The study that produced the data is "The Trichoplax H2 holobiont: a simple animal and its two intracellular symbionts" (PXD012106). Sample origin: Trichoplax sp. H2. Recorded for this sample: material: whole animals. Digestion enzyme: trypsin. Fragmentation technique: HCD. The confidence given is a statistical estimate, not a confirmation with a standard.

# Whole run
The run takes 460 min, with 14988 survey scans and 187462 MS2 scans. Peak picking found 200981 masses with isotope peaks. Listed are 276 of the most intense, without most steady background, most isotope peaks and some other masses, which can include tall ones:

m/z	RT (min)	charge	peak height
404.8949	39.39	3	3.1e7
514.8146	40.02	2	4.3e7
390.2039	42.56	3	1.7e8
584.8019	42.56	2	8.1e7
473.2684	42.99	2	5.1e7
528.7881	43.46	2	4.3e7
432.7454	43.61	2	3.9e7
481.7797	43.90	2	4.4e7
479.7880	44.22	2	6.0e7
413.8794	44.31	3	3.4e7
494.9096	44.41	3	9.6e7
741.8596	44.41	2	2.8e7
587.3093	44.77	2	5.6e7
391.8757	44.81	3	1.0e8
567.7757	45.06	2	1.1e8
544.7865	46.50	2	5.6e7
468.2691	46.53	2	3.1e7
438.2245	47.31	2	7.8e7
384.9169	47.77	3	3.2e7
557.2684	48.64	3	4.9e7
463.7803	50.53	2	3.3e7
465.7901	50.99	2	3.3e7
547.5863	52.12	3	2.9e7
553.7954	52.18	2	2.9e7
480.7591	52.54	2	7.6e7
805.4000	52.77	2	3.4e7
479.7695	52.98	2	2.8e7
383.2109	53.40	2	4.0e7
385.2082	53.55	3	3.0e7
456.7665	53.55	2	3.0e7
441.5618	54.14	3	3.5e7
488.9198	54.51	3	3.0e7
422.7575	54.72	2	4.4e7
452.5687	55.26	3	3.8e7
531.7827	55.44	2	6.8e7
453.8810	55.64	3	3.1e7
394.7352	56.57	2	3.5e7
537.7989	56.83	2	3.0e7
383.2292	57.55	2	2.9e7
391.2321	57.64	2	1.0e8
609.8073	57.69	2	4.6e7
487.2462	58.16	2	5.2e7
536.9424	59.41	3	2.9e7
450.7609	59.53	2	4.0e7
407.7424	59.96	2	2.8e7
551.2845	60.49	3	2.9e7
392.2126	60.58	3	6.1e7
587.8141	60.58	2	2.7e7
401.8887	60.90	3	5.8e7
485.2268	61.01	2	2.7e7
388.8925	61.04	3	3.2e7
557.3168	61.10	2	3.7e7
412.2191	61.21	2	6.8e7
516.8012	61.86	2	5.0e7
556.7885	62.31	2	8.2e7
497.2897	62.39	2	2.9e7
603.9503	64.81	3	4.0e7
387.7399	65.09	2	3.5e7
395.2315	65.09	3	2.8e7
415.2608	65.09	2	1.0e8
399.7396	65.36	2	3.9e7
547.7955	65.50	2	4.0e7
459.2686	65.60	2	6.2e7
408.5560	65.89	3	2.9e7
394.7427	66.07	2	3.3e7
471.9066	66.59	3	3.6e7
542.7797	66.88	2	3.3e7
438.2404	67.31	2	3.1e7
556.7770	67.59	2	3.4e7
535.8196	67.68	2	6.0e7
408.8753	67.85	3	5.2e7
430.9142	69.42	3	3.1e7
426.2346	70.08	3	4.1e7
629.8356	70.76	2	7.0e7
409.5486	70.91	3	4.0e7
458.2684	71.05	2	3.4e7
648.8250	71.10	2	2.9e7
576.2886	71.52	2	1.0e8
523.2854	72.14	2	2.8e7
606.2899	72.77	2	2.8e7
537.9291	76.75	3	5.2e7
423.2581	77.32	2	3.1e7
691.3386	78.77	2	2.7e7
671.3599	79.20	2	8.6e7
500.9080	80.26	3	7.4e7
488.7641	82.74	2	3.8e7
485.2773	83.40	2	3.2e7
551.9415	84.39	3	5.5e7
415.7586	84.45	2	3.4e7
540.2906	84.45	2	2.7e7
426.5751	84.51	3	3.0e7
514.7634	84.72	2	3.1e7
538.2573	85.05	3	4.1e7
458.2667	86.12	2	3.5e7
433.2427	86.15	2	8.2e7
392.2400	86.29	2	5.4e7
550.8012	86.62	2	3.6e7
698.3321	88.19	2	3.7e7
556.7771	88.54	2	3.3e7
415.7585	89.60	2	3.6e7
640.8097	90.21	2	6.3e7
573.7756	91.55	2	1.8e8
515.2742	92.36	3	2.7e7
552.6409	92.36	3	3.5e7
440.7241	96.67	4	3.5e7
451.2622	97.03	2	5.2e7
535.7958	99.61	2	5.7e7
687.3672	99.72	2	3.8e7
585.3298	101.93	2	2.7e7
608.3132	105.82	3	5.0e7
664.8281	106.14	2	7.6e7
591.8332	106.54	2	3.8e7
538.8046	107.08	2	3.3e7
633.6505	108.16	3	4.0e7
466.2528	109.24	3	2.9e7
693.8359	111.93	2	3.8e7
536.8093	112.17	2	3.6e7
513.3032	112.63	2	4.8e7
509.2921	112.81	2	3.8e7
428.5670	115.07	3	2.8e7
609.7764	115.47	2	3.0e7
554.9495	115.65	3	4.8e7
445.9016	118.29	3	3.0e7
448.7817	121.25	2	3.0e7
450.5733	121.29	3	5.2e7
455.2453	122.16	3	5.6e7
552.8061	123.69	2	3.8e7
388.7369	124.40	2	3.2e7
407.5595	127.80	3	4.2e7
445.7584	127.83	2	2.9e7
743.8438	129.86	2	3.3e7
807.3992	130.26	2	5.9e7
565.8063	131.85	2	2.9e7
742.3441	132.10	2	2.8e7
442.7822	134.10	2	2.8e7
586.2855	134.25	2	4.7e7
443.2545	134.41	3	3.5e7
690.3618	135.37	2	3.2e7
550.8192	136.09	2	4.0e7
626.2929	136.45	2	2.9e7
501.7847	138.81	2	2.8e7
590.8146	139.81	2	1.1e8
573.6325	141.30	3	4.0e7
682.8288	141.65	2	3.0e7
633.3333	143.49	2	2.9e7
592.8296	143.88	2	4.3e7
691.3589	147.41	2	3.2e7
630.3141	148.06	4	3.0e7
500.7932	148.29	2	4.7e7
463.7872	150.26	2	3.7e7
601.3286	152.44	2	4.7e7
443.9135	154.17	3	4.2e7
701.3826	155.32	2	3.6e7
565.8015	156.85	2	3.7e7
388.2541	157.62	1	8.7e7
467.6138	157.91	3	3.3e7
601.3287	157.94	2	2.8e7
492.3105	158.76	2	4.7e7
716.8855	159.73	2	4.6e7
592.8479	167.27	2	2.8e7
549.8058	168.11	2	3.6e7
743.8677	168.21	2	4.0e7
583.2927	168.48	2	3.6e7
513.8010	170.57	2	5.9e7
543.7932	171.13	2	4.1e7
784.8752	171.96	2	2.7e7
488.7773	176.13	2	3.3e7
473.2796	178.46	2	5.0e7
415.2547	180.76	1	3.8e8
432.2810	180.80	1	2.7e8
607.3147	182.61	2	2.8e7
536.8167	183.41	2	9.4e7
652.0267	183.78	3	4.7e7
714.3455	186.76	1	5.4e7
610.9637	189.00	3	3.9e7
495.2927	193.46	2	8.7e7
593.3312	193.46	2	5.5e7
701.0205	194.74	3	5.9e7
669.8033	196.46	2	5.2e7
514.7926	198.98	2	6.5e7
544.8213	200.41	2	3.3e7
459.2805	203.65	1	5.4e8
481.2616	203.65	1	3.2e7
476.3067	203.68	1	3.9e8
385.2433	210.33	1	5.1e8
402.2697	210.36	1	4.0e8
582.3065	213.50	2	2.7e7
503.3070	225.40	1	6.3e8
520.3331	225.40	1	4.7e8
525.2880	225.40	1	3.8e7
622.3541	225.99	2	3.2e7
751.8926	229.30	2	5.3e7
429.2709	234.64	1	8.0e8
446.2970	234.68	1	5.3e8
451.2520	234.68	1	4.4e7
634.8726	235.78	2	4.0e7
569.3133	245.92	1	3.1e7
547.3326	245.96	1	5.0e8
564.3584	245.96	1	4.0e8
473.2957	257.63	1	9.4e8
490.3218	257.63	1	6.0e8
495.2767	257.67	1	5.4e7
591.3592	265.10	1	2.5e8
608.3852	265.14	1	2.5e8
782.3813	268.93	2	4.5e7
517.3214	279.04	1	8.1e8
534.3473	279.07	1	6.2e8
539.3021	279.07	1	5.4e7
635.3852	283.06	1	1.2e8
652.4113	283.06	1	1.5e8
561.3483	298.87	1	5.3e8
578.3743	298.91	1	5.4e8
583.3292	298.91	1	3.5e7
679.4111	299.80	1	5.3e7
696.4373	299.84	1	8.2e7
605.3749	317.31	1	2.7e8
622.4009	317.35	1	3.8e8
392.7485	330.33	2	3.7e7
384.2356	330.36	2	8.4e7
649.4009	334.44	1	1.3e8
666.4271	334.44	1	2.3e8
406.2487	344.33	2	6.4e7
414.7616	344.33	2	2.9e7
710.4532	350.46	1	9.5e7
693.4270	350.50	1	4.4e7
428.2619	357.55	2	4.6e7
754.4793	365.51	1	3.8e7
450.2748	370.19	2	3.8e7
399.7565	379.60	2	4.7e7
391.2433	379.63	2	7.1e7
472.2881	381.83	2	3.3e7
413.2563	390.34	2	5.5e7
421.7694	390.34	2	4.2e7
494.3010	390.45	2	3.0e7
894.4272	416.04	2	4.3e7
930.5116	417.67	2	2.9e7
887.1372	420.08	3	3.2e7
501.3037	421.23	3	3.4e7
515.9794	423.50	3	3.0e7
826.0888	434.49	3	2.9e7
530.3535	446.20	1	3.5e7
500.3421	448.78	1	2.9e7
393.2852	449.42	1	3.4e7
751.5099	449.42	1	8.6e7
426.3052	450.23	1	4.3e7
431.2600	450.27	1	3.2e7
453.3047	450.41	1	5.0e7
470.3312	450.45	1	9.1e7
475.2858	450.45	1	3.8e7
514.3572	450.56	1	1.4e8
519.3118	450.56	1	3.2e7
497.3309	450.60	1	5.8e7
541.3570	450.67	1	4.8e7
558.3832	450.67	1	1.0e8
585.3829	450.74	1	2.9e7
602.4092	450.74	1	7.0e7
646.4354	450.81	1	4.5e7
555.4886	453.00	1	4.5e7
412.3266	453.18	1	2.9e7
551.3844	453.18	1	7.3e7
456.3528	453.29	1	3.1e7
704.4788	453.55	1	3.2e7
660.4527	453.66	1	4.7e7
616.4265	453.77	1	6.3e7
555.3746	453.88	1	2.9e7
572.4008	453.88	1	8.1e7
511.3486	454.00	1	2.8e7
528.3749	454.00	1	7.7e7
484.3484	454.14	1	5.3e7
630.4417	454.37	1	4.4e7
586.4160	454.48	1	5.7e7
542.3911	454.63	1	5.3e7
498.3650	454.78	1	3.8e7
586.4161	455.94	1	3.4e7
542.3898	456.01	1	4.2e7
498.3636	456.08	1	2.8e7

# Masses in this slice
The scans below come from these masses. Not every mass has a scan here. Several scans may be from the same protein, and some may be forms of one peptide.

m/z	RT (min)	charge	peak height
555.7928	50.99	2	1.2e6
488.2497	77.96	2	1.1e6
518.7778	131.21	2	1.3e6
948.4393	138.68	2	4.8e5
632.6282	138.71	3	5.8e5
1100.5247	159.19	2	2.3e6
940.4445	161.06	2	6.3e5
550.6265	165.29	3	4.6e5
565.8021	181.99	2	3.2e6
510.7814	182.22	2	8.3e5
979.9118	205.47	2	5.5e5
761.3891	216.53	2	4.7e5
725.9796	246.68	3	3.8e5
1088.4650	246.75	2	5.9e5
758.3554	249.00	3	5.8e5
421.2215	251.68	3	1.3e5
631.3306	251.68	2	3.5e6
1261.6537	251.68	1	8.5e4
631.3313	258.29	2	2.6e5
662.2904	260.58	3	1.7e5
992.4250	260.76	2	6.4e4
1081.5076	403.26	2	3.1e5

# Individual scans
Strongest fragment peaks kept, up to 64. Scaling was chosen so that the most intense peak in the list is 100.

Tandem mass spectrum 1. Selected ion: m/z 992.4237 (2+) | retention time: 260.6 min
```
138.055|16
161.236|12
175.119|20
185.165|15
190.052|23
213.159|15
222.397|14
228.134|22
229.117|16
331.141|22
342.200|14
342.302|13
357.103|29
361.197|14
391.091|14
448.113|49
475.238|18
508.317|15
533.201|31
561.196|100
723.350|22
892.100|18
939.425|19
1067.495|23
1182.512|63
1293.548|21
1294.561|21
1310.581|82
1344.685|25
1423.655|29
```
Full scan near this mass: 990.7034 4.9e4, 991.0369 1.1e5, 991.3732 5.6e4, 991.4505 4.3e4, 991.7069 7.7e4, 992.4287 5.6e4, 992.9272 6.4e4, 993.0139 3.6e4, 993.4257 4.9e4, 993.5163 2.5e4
Candidate: DDC(cam)GLIQDQTDTFNWR
Match confidence: probable
Protein: MAM domain-containing protein (TRIADDRAFT_64188, B3S5U0, Trichoplax adhaerens)
Explained peaks:
b5 561.196
y10 1310.581
y9 1182.512
b4 448.113
a5 533.201
y11 1423.655
y8 1067.495
y5 723.350
C(cam)GL internal 331.141
y10-NH3+i 1294.561
y10-NH3 1293.548
y1 175.119
y7 939.425
y3 475.238
y2 361.197
b3 391.091

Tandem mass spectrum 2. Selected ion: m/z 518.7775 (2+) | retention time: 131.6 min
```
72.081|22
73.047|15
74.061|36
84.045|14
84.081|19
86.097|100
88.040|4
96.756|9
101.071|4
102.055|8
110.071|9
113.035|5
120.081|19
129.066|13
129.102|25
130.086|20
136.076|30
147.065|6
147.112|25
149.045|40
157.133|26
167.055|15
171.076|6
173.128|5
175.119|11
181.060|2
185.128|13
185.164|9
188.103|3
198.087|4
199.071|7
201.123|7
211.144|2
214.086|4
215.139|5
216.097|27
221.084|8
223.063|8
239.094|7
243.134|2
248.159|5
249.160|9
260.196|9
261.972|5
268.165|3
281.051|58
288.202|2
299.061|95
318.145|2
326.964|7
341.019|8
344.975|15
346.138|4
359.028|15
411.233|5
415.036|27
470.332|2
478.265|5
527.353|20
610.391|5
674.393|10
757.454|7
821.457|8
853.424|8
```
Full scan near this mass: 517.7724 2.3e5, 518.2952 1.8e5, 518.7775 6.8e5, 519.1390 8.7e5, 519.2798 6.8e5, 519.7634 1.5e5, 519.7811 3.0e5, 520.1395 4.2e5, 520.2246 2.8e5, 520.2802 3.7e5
Candidate: TNFM(ox)GPLIK
Match confidence: confident
Protein: MAM domain-containing protein (TRIADDRAFT_64188, B3S5U0, Trichoplax adhaerens)
Explained peaks:
imm. L/I 86.097
a1 74.061
b2 216.097
y1 147.112
y1-H2O 129.102
y5 527.353
y1-NH3 130.086
imm. F 120.081
imm. K-NH3 84.081
y6 674.393
y2 260.196
y7 821.457
y7-CH4SO 757.454
b2-NH3 199.071
y7^2 411.233
y6-CH4SO 610.391
b3-NH3 346.138
b2-H2O 198.087
a2 188.103
GPL internal 268.165
y4 470.332

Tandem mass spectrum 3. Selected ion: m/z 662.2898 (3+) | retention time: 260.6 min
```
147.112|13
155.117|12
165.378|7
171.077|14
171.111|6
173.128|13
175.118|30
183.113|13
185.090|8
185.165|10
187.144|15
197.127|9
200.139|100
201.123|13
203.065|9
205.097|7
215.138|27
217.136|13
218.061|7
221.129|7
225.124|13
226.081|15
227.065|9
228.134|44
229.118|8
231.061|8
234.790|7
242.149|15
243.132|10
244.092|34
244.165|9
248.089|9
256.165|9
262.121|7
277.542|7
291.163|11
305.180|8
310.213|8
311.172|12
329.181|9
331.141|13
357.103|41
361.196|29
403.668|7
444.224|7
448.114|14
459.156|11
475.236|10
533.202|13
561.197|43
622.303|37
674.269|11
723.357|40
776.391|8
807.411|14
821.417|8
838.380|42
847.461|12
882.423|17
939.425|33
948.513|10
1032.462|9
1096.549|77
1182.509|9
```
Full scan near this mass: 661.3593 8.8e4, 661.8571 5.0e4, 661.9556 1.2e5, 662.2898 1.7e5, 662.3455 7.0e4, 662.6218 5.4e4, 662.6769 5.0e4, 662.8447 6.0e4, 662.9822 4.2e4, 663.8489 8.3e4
Candidate: DDC(cam)GLIQDQTDTFNWR with an M+1 precursor
Match confidence: confident
Protein: MAM domain-containing protein (TRIADDRAFT_64188, B3S5U0, Trichoplax adhaerens)
Explained peaks:
b5 561.197
y6 838.380
y5 723.357
y4 622.303
y7 939.425
y1 175.118
y2 361.196
b4 448.114
a5 533.202
C(cam)GL internal 331.141
b6 674.269
y3 475.236
y9 1182.509
a2 203.065
b2 231.061
C(cam)GLI internal 444.224

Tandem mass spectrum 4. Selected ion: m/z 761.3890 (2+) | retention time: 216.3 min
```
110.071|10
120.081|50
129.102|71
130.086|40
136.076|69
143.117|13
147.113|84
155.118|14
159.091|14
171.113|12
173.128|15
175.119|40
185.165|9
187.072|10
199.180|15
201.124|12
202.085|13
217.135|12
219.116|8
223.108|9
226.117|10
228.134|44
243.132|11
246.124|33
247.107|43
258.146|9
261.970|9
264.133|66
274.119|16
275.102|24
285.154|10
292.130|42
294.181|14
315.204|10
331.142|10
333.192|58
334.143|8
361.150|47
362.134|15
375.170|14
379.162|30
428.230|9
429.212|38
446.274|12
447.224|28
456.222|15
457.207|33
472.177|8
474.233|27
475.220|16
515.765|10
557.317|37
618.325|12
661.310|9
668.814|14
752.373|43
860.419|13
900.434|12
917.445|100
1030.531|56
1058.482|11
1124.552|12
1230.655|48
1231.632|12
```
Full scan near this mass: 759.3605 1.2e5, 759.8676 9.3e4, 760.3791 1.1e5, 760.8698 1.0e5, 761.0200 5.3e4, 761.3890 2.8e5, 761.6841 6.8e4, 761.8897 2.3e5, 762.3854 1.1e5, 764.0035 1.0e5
Candidate: QYSIIGNQGDIWK
Match confidence: confident
Protein: MAM domain-containing protein (TRIADDRAFT_64188, B3S5U0, Trichoplax adhaerens)
Explained peaks:
y8 917.445
y1 147.113
y1-H2O 129.102
imm. Y 136.076
a2 264.133
y2 333.192
y9 1030.531
y11 1230.655
b3-H2O 361.150
p-H2O^2 752.373
b2 292.130
y1-NH3 130.086
b3 379.162
b4-H2O 474.233
b2-NH3 275.102
b4-NH3 475.220
b2-H2O 274.119
SI-CO internal 173.128
b3-NH3 362.134
imm. W 159.091
IG-CO internal 143.117
y7 860.419
y8-NH3 900.434
y3 446.274
y5 618.325
SI internal 201.124
IG internal 171.113
b10-H2O 1058.482
y9^2 515.765
IGN internal 285.154

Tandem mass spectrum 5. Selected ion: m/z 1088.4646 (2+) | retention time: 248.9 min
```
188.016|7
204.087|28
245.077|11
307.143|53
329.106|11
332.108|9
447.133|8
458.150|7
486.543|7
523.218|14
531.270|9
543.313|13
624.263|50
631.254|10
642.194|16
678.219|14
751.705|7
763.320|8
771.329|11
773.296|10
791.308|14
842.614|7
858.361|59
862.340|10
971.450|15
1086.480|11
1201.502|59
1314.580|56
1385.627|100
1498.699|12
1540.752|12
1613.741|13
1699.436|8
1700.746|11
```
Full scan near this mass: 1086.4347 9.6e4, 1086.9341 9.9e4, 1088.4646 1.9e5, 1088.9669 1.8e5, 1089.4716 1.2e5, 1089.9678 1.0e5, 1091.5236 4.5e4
Candidate: GSSDESDIAIDDISFTTDC(cam)K
Match confidence: confident
Protein: MAM domain-containing protein (TRIADDRAFT_64188, B3S5U0, Trichoplax adhaerens)
Explained peaks:
y12 1385.627
y7 858.361
y10 1201.502
y11 1314.580
y2 307.143
y5 624.263
y8 971.450
y4 523.218
b8 791.308
b7 678.219
y14 1613.741
y13 1498.699
b4-H2O 329.106
y9 1086.480
y6 771.329
y15 1700.746
DE internal 245.077
b9 862.340
b8-H2O 773.296
SDE internal 332.108
DESD internal 447.133
b5-H2O 458.150

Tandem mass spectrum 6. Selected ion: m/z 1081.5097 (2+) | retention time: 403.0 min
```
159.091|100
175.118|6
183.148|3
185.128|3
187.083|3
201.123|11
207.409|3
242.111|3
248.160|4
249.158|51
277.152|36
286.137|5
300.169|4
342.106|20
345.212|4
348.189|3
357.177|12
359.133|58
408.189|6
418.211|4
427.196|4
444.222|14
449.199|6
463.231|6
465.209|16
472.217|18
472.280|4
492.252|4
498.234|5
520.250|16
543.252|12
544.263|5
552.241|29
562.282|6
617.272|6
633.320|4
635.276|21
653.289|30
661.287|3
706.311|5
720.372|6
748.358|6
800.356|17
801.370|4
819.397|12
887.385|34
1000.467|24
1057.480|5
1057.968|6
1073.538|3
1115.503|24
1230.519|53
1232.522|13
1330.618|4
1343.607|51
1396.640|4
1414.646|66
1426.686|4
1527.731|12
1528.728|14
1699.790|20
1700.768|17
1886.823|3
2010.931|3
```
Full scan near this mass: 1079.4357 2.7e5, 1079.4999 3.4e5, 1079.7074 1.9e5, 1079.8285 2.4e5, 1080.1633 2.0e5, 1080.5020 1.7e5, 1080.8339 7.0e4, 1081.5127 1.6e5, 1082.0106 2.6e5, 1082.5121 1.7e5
Candidate: YLWGDIAIDDISFTSGC(cam)TK
Match confidence: confident
Protein: MAM domain-containing protein (TRIADDRAFT_64188, B3S5U0, Trichoplax adhaerens)
Explained peaks:
imm. W 159.091
y13 1414.646
WGD internal 359.133
y11 1230.519
a2 249.158
y12 1343.607
b2 277.152
y8 887.385
y6 653.289
y5 552.241
y9 1000.467
y10 1115.503
b5 635.276
y16 1699.790
LWGD internal 472.217
y7 800.356
b4 520.250
y4 465.209
y14+i 1528.728
b7 819.397
GDIA internal 357.177
y14 1527.731
IS internal 201.123
b3 463.231
b6 748.358
b5-H2O 617.272
y3 408.189
a6 720.372
GDI internal 286.137
y13-H2O 1396.640
LW internal 300.169
y2 248.160
ISF internal 348.189
IA internal 185.128

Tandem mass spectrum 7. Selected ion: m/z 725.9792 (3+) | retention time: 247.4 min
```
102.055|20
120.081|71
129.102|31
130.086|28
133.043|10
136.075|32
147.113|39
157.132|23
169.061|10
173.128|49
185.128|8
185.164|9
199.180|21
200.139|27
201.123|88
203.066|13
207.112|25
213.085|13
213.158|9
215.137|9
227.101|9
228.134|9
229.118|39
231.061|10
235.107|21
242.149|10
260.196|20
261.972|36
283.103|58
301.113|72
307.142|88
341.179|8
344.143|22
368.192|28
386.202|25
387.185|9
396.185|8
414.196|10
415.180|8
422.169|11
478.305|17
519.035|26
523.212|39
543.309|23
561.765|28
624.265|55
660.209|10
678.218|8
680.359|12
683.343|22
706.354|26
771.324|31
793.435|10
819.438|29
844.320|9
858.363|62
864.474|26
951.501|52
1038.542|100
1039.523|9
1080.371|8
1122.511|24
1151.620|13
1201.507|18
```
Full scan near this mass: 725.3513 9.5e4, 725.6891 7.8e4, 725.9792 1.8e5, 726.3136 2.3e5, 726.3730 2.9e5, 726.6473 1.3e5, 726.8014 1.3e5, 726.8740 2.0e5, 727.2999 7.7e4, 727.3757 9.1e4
The same neutral mass as scan 5, in a different charge state, but 2 min earlier. Recurring here: scan 5's b7, y2, y4, y5, y6, y7 and y10.
Candidate: GSSDESDIAIDDISFTTDC(cam)K
Match confidence: probable
Protein: MAM domain-containing protein (TRIADDRAFT_64188, B3S5U0, Trichoplax adhaerens)
Explained peaks:
y2 307.142
imm. F 120.081
y7 858.363
y5 624.265
y4 523.212
y1 147.113
y1-H2O 129.102
y6 771.324
y1-NH3 130.086
IDD internal 344.143
imm. E 102.055
y10 1201.507
y3 422.169
imm. C(cam) 133.043
b7-H2O 660.209
SDIA internal 387.185
b9-H2O 844.320
AIDD internal 415.180
b7 678.218
Looks chimeric with: EGNISSALSDAFLK/2 at m/z 726.37, with y2 260.196, b3 301.113, b4 414.196, y6 680.359, y8 864.474, y10 1038.542, y11 1151.620

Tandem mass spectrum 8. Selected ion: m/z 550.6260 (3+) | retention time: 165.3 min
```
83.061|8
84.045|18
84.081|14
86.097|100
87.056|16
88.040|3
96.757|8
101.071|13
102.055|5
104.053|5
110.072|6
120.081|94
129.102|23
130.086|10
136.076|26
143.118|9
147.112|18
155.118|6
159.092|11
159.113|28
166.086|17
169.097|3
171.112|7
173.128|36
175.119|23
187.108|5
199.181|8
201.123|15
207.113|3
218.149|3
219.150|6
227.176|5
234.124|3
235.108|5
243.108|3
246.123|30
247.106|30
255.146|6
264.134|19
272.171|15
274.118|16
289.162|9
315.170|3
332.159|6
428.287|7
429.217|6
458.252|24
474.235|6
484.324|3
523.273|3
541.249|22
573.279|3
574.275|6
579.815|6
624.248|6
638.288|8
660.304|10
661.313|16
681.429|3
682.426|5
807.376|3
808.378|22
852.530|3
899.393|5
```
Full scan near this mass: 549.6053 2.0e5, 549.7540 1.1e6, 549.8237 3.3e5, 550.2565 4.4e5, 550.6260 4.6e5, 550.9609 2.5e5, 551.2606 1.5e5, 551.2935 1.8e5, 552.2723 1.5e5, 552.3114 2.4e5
Candidate: QYSIIGNQGDIWKK
Match confidence: possible
Protein: MAM domain-containing protein (TRIADDRAFT_64188, B3S5U0, Trichoplax adhaerens), if the peptide is right
Explained peaks:
imm. L/I 86.097
imm. Y 136.076
y1-H2O 129.102
a2 264.134
y1 147.112
imm. Q-NH3 84.045
imm. N 87.056
b2-H2O 274.118
imm. K-NH3 84.081
a1 101.071
imm. W 159.092
y1-NH3 130.086
y10^2 579.815
b4-H2O 474.235
imm. D 88.040
y9^2 523.273

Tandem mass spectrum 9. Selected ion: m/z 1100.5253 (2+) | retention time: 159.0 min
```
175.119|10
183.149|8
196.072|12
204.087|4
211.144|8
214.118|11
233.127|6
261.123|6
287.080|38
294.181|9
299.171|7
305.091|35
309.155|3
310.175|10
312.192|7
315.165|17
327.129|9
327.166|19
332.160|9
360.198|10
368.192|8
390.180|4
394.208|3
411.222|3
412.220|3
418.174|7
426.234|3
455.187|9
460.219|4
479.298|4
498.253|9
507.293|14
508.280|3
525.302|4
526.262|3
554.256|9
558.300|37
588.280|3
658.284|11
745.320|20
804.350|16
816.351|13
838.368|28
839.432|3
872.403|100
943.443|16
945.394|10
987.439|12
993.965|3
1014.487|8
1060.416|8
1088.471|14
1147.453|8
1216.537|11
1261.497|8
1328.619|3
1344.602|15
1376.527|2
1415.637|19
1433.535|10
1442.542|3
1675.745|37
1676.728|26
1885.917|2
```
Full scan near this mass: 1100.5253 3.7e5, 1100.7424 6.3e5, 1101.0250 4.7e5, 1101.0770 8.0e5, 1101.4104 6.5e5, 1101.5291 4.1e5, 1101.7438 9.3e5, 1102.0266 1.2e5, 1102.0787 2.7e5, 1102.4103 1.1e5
Candidate: VNTPLPYAQQTDPGC(cam)PTGQR
Match confidence: confident
Protein: MAM domain-containing protein (TRIADDRAFT_64188, B3S5U0, Trichoplax adhaerens)
Explained peaks:
y8 872.403
y5 558.300
y15 1675.745
y15^2 838.368
y13 1415.637
b3 315.165
y17^2 943.443
y12 1344.602
b5-H2O 507.293
y10 1088.471
y9 987.439
y11 1216.537
b2 214.118
y3 360.198
y1 175.119
TPL-H2O internal 294.181
PYA internal 332.160
PL internal 211.144
PL-CO internal 183.149
TPL internal 312.192
PY-CO internal 233.127
PY internal 261.123
b5 525.302
PYAQ internal 460.219
b5-NH3 508.280
y18^2 993.965
b8-NH3 839.432
PYAQQ internal 588.280
NTPL internal 426.234
b4 412.220
b4-H2O 394.208

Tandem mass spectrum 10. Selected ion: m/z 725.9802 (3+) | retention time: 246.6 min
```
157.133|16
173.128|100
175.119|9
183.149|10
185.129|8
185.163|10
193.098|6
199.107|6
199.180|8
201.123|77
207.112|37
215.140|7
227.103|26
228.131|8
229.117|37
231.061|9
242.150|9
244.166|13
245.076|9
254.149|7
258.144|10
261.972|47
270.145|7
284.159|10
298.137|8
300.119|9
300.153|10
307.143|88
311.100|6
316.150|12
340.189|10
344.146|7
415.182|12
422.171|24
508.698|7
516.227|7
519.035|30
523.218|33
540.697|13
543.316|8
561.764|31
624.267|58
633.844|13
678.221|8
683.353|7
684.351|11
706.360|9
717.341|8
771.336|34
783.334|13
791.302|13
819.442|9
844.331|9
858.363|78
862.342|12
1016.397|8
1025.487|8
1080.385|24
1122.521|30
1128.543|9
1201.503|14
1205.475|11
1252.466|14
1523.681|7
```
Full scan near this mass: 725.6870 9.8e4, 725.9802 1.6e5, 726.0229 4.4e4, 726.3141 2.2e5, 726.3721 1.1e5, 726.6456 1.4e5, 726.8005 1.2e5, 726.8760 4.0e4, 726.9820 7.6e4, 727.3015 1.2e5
The same precursor as scan 7. Recurring here: that scan's b7, y2, y3, y4, y5, y6, y7 and y10.
Candidate: GSSDESDIAIDDISFTTDC(cam)K
Match confidence: confident
Protein: MAM domain-containing protein (TRIADDRAFT_64188, B3S5U0, Trichoplax adhaerens)
Explained peaks:
y2 307.143
y7 858.363
y5 624.267
y6 771.336
y4 523.218
y3 422.171
y10 1201.503
b8 791.302
SDI internal 316.150
b9 862.342
AIDD internal 415.182
b12 1205.475
DIA internal 300.153
b9-H2O 844.331
b7 678.221
SDI-H2O internal 298.137
IDD internal 344.146

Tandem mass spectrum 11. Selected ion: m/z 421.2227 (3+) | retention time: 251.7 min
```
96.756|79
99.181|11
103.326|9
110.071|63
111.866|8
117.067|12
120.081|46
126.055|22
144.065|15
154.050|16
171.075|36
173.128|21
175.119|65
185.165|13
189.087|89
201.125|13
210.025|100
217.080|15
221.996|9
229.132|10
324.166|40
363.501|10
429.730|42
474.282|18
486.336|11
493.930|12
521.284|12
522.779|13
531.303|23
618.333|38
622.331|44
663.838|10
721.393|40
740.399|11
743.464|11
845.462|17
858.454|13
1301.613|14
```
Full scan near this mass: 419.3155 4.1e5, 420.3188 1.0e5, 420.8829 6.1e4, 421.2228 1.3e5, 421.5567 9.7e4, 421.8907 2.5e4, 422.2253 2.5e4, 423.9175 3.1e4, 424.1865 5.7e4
Candidate: DTSIGGISGWIR
Match confidence: confident
Protein: MAM domain-containing protein (TRIADDRAFT_64188, B3S5U0, Trichoplax adhaerens)
Explained peaks:
a2 189.087
y1 175.119
y5 618.333
y4 531.303
y3 474.282
y8 845.462
b2 217.080
y3-NH3^2 229.132

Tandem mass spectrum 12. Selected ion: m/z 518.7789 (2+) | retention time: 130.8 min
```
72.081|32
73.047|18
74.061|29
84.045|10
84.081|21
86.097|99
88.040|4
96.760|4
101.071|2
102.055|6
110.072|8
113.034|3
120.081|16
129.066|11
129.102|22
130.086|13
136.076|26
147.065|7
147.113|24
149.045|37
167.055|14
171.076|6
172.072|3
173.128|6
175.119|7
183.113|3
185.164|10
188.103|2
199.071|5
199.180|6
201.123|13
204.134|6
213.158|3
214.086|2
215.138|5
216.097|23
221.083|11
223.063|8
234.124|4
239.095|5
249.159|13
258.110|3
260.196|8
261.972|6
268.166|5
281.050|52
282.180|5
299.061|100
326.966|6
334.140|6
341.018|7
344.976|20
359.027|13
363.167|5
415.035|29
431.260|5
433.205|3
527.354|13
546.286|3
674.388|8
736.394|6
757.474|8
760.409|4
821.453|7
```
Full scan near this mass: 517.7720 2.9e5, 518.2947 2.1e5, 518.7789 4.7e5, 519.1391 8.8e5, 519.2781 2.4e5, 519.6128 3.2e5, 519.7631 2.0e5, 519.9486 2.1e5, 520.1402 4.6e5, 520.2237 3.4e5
Same precursor as scan 2. Shared peaks include that scan's b2, y1, y2, y5, y6 and y7.
Candidate: TNFM(ox)GPLIK
Match confidence: confident
Protein: MAM domain-containing protein (TRIADDRAFT_64188, B3S5U0, Trichoplax adhaerens)
Explained peaks:
imm. L/I 86.097
a1 74.061
y1 147.113
b2 216.097
y1-H2O 129.102
imm. K-NH3 84.081
imm. F 120.081
y1-NH3 130.086
y5 527.354
y6 674.388
y2 260.196
y7 821.453
b2-NH3 199.071
GPL internal 268.166
b3 363.167
a2 188.103

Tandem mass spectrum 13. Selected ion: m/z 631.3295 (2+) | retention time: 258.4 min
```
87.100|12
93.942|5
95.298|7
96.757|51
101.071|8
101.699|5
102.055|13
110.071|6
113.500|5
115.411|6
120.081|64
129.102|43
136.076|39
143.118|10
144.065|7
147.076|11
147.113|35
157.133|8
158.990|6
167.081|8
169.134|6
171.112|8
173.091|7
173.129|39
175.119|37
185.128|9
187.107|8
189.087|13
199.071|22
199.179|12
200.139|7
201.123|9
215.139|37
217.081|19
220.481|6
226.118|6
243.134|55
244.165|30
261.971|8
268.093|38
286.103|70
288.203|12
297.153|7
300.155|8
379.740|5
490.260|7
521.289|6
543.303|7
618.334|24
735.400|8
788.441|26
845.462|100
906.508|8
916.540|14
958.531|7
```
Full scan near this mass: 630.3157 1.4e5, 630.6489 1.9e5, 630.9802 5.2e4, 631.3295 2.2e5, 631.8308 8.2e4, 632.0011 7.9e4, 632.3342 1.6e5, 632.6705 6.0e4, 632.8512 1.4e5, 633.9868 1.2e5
Same neutral mass as scan 11, in a different charge state, but 7 min later. The peaks in common include scan 11's b2, y1, y5 and y8.
Candidate: DTSIGGISGWIR
Match confidence: confident
Protein: MAM domain-containing protein (TRIADDRAFT_64188, B3S5U0, Trichoplax adhaerens)
Explained peaks:
y8 845.462
b3-H2O 286.103
y1 175.119
y7 788.441
y5 618.334
b2-H2O 199.071
b2 217.081
a2 189.087
y2 288.203

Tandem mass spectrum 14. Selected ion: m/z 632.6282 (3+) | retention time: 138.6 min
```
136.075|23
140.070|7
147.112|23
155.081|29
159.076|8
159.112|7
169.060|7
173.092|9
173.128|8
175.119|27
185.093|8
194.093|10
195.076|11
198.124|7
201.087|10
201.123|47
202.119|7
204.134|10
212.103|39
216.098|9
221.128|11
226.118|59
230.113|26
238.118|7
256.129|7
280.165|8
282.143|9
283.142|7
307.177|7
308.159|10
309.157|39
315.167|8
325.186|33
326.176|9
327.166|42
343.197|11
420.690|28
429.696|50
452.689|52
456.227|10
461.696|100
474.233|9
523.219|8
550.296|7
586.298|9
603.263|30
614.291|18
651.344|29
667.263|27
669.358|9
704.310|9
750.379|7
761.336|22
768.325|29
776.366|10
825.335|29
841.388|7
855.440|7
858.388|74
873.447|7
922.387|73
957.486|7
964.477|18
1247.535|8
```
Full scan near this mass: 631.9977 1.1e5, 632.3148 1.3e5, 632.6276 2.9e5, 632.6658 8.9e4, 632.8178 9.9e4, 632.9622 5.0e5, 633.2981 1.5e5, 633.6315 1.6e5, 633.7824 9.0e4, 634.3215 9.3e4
Candidate: QTIPQTFGTPGTGC(cam)QM(ox)R
Match confidence: confident
Protein: MAM domain-containing protein (TRIADDRAFT_64188, B3S5U0, Trichoplax adhaerens)
Explained peaks:
y8^2 461.696
y8-CH4SO 858.388
y8 922.387
PQ internal 226.118
y8-H2O^2 452.689
y8-CH4SO^2 429.696
PQT internal 327.166
b2-H2O 212.103
PQT-H2O internal 309.157
b3-H2O 325.186
y5-CH4SO 603.263
b6-H2O 651.344
y7 825.335
PG internal 155.081
y5 667.263
y1 175.119
b2 230.113
y7-CH4SO 761.336
b3 343.197
PQTF internal 474.233
GTG internal 216.098
b6 669.358
y6-CH4SO 704.310
GT internal 159.076
GTP-H2O internal 238.118
b5-H2O 550.296
GTP internal 256.129
PQ-CO internal 198.124
a2 202.119
b8-H2O 855.440
b8 873.447

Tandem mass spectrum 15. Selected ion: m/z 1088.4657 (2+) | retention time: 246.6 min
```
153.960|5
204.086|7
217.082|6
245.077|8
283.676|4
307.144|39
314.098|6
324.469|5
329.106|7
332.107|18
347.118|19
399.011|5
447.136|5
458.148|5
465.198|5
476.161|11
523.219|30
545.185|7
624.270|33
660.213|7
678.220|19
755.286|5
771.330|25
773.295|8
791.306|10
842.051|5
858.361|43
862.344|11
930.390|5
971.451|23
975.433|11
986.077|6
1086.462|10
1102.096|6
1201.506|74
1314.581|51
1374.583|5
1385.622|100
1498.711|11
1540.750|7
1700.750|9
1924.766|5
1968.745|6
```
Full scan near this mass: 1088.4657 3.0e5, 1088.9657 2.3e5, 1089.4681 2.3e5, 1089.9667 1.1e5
The same neutral mass as scan 7, at another charge. The peaks in common include scan 7's b7, y2, y4, y5, y6, y7 and y10.
Candidate: GSSDESDIAIDDISFTTDC(cam)K
Match confidence: confident
Protein: MAM domain-containing protein (TRIADDRAFT_64188, B3S5U0, Trichoplax adhaerens)
Explained peaks:
y12 1385.622
y10 1201.506
y11 1314.581
y7 858.361
y2 307.144
y5 624.270
y4 523.219
y6 771.330
y8 971.451
b7 678.220
b4 347.118
SDE internal 332.107
b5 476.161
b10 975.433
y13 1498.711
b9 862.344
b8 791.306
y9 1086.462
y15 1700.750
b8-H2O 773.295
DE internal 245.077
b7-H2O 660.213
b4-H2O 329.106
b6-H2O 545.185
ES internal 217.082
SDE-H2O internal 314.098
b5-H2O 458.148
DESD internal 447.136
FTTD internal 465.198

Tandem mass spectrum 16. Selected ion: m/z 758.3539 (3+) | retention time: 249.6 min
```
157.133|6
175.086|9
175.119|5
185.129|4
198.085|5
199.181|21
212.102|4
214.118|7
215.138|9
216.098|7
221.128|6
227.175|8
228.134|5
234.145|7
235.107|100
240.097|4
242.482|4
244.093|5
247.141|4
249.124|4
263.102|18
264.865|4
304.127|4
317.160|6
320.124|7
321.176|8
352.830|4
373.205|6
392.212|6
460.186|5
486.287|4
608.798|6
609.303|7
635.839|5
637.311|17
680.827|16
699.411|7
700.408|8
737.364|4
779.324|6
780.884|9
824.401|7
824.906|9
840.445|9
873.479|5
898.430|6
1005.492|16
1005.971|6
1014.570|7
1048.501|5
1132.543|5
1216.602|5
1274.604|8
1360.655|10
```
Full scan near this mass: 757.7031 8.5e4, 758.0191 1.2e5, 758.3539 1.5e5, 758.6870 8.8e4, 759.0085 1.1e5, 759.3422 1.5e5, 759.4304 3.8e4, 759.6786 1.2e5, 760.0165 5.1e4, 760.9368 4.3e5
Candidate: DFGGTFSSLSGPNFDHTLASSK with an M+1 precursor
Match confidence: confident
Protein: MAM domain-containing protein (TRIADDRAFT_64188, B3S5U0, Trichoplax adhaerens)
Explained peaks:
a2 235.107
b2 263.102
y12^2 637.311
y13^2 680.827
y9 1005.492
y13 1360.655
TL internal 215.138
y15^2 780.884
y16^2+i 824.906
y3 321.176
y16^2 824.401
b3 320.124
GGT internal 216.098
y11^2+i 609.303
y2 234.145
y11^2 608.798
TLAS internal 373.205
y4 392.212
TF-CO internal 221.128
LA-CO internal 157.133
y11 1216.602
GGT-H2O internal 198.085
b5-H2O 460.186
TF internal 249.124
LA internal 185.129
y14^2 737.364
PN internal 212.102

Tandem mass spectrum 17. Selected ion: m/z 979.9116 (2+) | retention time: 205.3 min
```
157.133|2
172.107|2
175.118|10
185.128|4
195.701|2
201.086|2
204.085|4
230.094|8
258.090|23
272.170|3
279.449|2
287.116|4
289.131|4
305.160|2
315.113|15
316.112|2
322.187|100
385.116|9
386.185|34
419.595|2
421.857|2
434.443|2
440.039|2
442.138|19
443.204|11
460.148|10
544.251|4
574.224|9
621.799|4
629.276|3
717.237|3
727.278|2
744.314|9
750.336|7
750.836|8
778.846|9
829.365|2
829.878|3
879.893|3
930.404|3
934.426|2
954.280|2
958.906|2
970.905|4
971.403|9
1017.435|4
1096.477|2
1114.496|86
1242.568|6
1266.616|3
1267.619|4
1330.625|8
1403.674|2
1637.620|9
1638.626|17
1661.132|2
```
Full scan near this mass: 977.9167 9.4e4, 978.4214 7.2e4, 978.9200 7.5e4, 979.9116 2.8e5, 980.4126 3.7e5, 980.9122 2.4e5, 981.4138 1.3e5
Candidate: C(pyrocam)GTTGPC(cam)KPSSVFC(cam)DFR
Match confidence: likely
Protein: MAM domain-containing protein (TRIADDRAFT_64188, B3S5U0, Trichoplax adhaerens), if the peptide is right
Explained peaks:
y2 322.187
y9 1114.496
PC(cam)K internal 386.185
PC(cam) internal 258.090
b5-H2O 442.138
b15+i 1638.626
GPC(cam)K internal 443.204
y1 175.118
b5 460.148
y5 744.314
b4-H2O 385.116
p-NH3^2 971.403
y13^2 778.846
b15 1637.620
y12^2+i 750.836
PC(cam)-CO internal 230.094
y12^2 750.336
y10 1242.568
C(cam)K internal 289.131
y8 1017.435
p-H2O^2 970.905
y10^2 621.799
b7 717.237
y15^2 879.893
y7 930.404
y9-H2O 1096.477
y14^2 829.365
y5-NH3 727.278
y2-NH3 305.160

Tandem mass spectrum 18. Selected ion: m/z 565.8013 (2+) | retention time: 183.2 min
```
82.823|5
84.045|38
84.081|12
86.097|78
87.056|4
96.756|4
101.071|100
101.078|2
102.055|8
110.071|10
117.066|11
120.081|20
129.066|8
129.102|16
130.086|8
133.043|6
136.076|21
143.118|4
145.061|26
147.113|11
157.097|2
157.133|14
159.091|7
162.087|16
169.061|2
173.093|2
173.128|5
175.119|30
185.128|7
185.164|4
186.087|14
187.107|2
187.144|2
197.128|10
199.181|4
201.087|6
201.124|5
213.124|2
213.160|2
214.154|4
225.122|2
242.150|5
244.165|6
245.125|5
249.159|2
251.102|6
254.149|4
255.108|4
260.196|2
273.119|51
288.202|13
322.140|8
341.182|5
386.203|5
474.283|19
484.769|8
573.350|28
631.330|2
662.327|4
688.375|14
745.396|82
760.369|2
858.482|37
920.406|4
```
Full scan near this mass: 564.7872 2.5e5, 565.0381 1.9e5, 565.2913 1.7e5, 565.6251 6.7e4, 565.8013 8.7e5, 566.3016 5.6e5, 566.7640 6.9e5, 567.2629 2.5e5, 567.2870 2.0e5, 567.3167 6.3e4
Candidate: SGQLGDVWLR
Match confidence: confident
Protein: MAM domain-containing protein (TRIADDRAFT_64188, B3S5U0, Trichoplax adhaerens)
Explained peaks:
imm. Q 101.071
y6 745.396
imm. L/I 86.097
b3 273.119
imm. Q-NH3 84.045
y7 858.482
y1 175.119
y4 573.350
b2 145.061
y3 474.283
y5 688.375
GQ internal 186.087
y2 288.202
a2 117.066
y8-H2O^2 484.769
imm. W 159.091
b4 386.203
QL internal 242.150
a3 245.125
b3-H2O 255.108
QL-CO internal 214.154

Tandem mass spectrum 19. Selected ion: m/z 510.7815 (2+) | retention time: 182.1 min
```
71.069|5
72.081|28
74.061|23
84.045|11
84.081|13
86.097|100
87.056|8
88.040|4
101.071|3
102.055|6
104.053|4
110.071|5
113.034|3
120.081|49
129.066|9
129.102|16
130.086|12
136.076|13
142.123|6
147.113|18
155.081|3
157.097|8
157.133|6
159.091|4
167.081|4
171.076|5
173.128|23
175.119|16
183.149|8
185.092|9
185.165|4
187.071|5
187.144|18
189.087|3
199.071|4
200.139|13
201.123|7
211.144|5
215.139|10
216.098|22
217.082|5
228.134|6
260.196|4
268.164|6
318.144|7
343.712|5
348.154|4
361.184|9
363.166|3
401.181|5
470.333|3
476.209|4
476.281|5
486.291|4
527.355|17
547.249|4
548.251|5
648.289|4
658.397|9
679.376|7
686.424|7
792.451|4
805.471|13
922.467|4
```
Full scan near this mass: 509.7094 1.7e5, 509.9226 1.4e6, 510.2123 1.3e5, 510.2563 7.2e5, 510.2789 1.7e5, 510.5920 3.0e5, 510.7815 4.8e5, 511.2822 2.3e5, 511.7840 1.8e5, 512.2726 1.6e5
Compared with scan 2, the neutral mass is about 15.99 Da lighter. Recurring here: scan 2's b2, y1, y2, y4 and y5. Shifted by that mass: that scan's y6 to 658.397, y7 to 805.471.
Candidate: TNFMGPLIK
Match confidence: confident
Protein: MAM domain-containing protein (TRIADDRAFT_64188, B3S5U0, Trichoplax adhaerens)
Explained peaks:
imm. L/I 86.097
imm. F 120.081
a1 74.061
b2 216.098
y1 147.113
y5 527.355
y1-H2O 129.102
imm. K-NH3 84.081
y7 805.471
y1-NH3 130.086
y6 658.397
PL-CO internal 183.149
imm. N 87.056
GPL internal 268.164
PL internal 211.144
b2-NH3 199.071
y2 260.196
b6 648.289
imm. M 104.053
b3 363.166
y4 470.333
GP internal 155.081

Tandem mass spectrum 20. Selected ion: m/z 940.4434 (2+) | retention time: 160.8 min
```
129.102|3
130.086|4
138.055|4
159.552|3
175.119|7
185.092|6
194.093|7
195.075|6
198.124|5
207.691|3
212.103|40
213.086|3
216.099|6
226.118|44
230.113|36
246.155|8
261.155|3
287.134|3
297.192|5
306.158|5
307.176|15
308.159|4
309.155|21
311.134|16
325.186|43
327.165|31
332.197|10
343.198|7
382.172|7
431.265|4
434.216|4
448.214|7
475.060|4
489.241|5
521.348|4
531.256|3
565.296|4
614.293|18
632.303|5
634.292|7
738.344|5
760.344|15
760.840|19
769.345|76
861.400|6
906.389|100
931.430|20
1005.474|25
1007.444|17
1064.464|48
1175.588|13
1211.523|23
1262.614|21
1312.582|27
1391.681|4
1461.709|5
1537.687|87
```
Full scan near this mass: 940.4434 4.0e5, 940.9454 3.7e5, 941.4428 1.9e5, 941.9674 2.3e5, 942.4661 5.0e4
Against scan 14, the neutral mass is about 15.99 Da lighter. Shared peaks include that scan's b2, b3 and y1. Shifted by that mass: scan 14's y8 to 906.389.
Candidate: QTIPQTFGTPGTGC(cam)QMR
Match confidence: confident
Protein: MAM domain-containing protein (TRIADDRAFT_64188, B3S5U0, Trichoplax adhaerens)
Explained peaks:
y8 906.389
y14 1537.687
y14^2 769.345
y10 1064.464
PQ internal 226.118
b3-H2O 325.186
b2-H2O 212.103
b2 230.113
PQT internal 327.165
y12 1312.582
y11 1211.523
PQT-H2O internal 309.155
p-H2O^2 931.430
y14-NH3^2 760.840
y9 1007.444
y14-H2O^2 760.344
b3 343.198
y1 175.119
GTG internal 216.099
PQ-CO internal 198.124
PQTFGT internal 632.303
y2 306.158
y3 434.216
PQTFG internal 531.256
b2-NH3 213.086

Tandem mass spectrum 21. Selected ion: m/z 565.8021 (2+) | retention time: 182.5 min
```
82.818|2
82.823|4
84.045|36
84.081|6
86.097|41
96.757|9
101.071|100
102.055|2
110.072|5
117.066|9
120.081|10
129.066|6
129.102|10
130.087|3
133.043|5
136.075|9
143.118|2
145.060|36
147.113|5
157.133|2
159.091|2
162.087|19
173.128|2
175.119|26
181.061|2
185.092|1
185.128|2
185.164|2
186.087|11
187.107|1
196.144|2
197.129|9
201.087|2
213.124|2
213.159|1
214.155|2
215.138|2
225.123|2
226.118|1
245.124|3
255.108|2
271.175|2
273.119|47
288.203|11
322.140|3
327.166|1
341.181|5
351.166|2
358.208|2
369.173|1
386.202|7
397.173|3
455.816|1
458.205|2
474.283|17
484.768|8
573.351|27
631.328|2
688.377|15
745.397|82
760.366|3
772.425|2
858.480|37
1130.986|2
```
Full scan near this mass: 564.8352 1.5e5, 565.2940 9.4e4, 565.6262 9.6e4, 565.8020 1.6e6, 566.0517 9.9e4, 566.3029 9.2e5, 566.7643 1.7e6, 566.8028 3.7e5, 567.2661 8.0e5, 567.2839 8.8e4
The same precursor as scan 18. The peaks in common include that scan's b4, y1, y2, y3, y4, y5, y6 and y7.
Candidate: SGQLGDVWLR
Match confidence: confident
Protein: MAM domain-containing protein (TRIADDRAFT_64188, B3S5U0, Trichoplax adhaerens)
Explained peaks:
imm. Q 101.071
y6 745.397
b3 273.119
imm. L/I 86.097
y7 858.480
imm. Q-NH3 84.045
b2 145.060
y4 573.351
y1 175.119
y3 474.283
y5 688.377
GQ internal 186.087
y2 288.203
a2 117.066
y8-H2O^2 484.768
b4 386.202
a3 245.124
a4 358.208
imm. W 159.091
y2-NH3 271.175
GDVW internal 458.205
b3-H2O 255.108
b4-NH3 369.173

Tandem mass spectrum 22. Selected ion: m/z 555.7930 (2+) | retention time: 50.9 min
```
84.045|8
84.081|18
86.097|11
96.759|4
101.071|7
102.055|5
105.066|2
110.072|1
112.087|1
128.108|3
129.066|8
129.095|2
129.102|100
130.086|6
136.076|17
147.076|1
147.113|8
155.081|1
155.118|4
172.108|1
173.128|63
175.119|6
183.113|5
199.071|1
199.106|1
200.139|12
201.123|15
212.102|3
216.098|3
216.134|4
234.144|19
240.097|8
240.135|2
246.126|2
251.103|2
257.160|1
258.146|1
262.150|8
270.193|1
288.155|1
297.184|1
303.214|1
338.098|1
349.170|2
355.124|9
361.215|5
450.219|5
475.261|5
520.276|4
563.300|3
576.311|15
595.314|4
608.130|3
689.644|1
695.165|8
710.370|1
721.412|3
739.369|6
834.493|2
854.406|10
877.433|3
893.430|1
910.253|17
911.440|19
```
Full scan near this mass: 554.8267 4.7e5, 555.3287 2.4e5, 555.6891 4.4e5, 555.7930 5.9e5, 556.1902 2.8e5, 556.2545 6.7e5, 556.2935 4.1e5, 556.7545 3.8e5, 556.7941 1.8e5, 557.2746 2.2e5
Candidate: AKGGSFLTDSK
Match confidence: confident
Protein: MAM domain-containing protein (TRIADDRAFT_64188, B3S5U0, Trichoplax adhaerens)
Explained peaks:
y1-H2O 129.102
y9 911.440
y2 234.144
imm. K-NH3 84.081
b2 200.139
imm. L/I 86.097
y1 147.113
y1-NH3 130.086
y4 450.219
b2-NH3 183.113
y2-H2O 216.134
y10^2 520.276
b9 877.433
y5 563.300
b3-NH3 240.135
y3 349.170
y9-H2O 893.430
y6 710.370
b3 257.160

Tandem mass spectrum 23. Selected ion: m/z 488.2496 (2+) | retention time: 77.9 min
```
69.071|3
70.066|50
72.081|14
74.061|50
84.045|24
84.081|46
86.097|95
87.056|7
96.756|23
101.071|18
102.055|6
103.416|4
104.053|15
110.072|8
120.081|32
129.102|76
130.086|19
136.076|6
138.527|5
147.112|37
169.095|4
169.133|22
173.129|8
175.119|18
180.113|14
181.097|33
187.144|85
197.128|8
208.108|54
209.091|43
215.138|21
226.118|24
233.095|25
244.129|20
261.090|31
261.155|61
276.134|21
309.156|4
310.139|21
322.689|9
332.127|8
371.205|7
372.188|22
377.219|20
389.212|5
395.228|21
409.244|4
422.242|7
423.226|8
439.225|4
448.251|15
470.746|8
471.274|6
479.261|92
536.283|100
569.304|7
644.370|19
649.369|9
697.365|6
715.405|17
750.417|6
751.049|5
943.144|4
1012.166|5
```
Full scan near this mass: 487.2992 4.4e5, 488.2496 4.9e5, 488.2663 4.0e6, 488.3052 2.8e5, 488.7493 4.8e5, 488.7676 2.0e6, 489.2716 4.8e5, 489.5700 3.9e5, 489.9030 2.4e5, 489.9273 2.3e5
Candidate: MEAPVVSSR
Match confidence: probable
Protein: MAM domain-containing protein (TRIADDRAFT_64188, B3S5U0, Trichoplax adhaerens)
Explained peaks:
imm. P 70.066
b2 261.090
a2 233.095
imm. E-H2O 84.045
y6 644.370
y1 175.119
y7 715.405
imm. M 104.053
y4 448.251
imm. V 72.081
y6^2 322.689
b3 332.127
imm. E 102.055

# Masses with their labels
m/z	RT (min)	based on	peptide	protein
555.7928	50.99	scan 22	AKGGSFLTDSK	MAM domain-containing protein (B3S5U0)
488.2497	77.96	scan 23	MEAPVVSSR	MAM domain-containing protein (B3S5U0)
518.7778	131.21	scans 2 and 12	TNFM(ox)GPLIK	MAM domain-containing protein (B3S5U0)
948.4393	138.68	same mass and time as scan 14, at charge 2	QTIPQTFGTPGTGC(cam)QM(ox)R	MAM domain-containing protein (B3S5U0)
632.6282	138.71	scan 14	QTIPQTFGTPGTGC(cam)QM(ox)R	MAM domain-containing protein (B3S5U0)
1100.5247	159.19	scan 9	VNTPLPYAQQTDPGC(cam)PTGQR	MAM domain-containing protein (B3S5U0)
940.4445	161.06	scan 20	QTIPQTFGTPGTGC(cam)QMR	MAM domain-containing protein (B3S5U0)
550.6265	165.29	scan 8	QYSIIGNQGDIWKK (uncertain)	MAM domain-containing protein (B3S5U0), if the peptide is right
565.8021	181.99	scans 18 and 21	SGQLGDVWLR	MAM domain-containing protein (B3S5U0)
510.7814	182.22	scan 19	TNFMGPLIK	MAM domain-containing protein (B3S5U0)
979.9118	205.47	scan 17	C(pyrocam)GTTGPC(cam)KPSSVFC(cam)DFR (uncertain)	MAM domain-containing protein (B3S5U0), if the peptide is right
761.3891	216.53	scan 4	QYSIIGNQGDIWK	MAM domain-containing protein (B3S5U0)
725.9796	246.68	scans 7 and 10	GSSDESDIAIDDISFTTDC(cam)K	MAM domain-containing protein (B3S5U0)
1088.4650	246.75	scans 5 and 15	GSSDESDIAIDDISFTTDC(cam)K	MAM domain-containing protein (B3S5U0)
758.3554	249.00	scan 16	DFGGTFSSLSGPNFDHTLASSK with an M+1 precursor	MAM domain-containing protein (B3S5U0)
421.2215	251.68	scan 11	DTSIGGISGWIR	MAM domain-containing protein (B3S5U0)
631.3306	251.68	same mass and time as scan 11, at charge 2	DTSIGGISGWIR	MAM domain-containing protein (B3S5U0)
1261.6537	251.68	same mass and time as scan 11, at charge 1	DTSIGGISGWIR	MAM domain-containing protein (B3S5U0)
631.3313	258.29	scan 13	DTSIGGISGWIR	MAM domain-containing protein (B3S5U0)
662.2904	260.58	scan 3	DDC(cam)GLIQDQTDTFNWR with an M+1 precursor	MAM domain-containing protein (B3S5U0)
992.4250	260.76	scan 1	DDC(cam)GLIQDQTDTFNWR	MAM domain-containing protein (B3S5U0)
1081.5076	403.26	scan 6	YLWGDIAIDDISFTSGC(cam)TK	MAM domain-containing protein (B3S5U0)

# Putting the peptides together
- Scans 1, 2, 3, 4, 5, 6, 7, 9, 10, 11, 12, 13, 14, 15, 16, 18, 19, 20, 21, 22 and 23: 12 peptides of MAM domain-containing protein (TRIADDRAFT_64188, B3S5U0, Trichoplax adhaerens). These scans cover residues 1382-1400, 1411-1430, 1477-1488, 1518-1528, 1681-1696, 1698-1719, 1738-1754, 1773-1794 and 1817-1855 of its 4197 residues. Scans 8 and 17 may belong here too.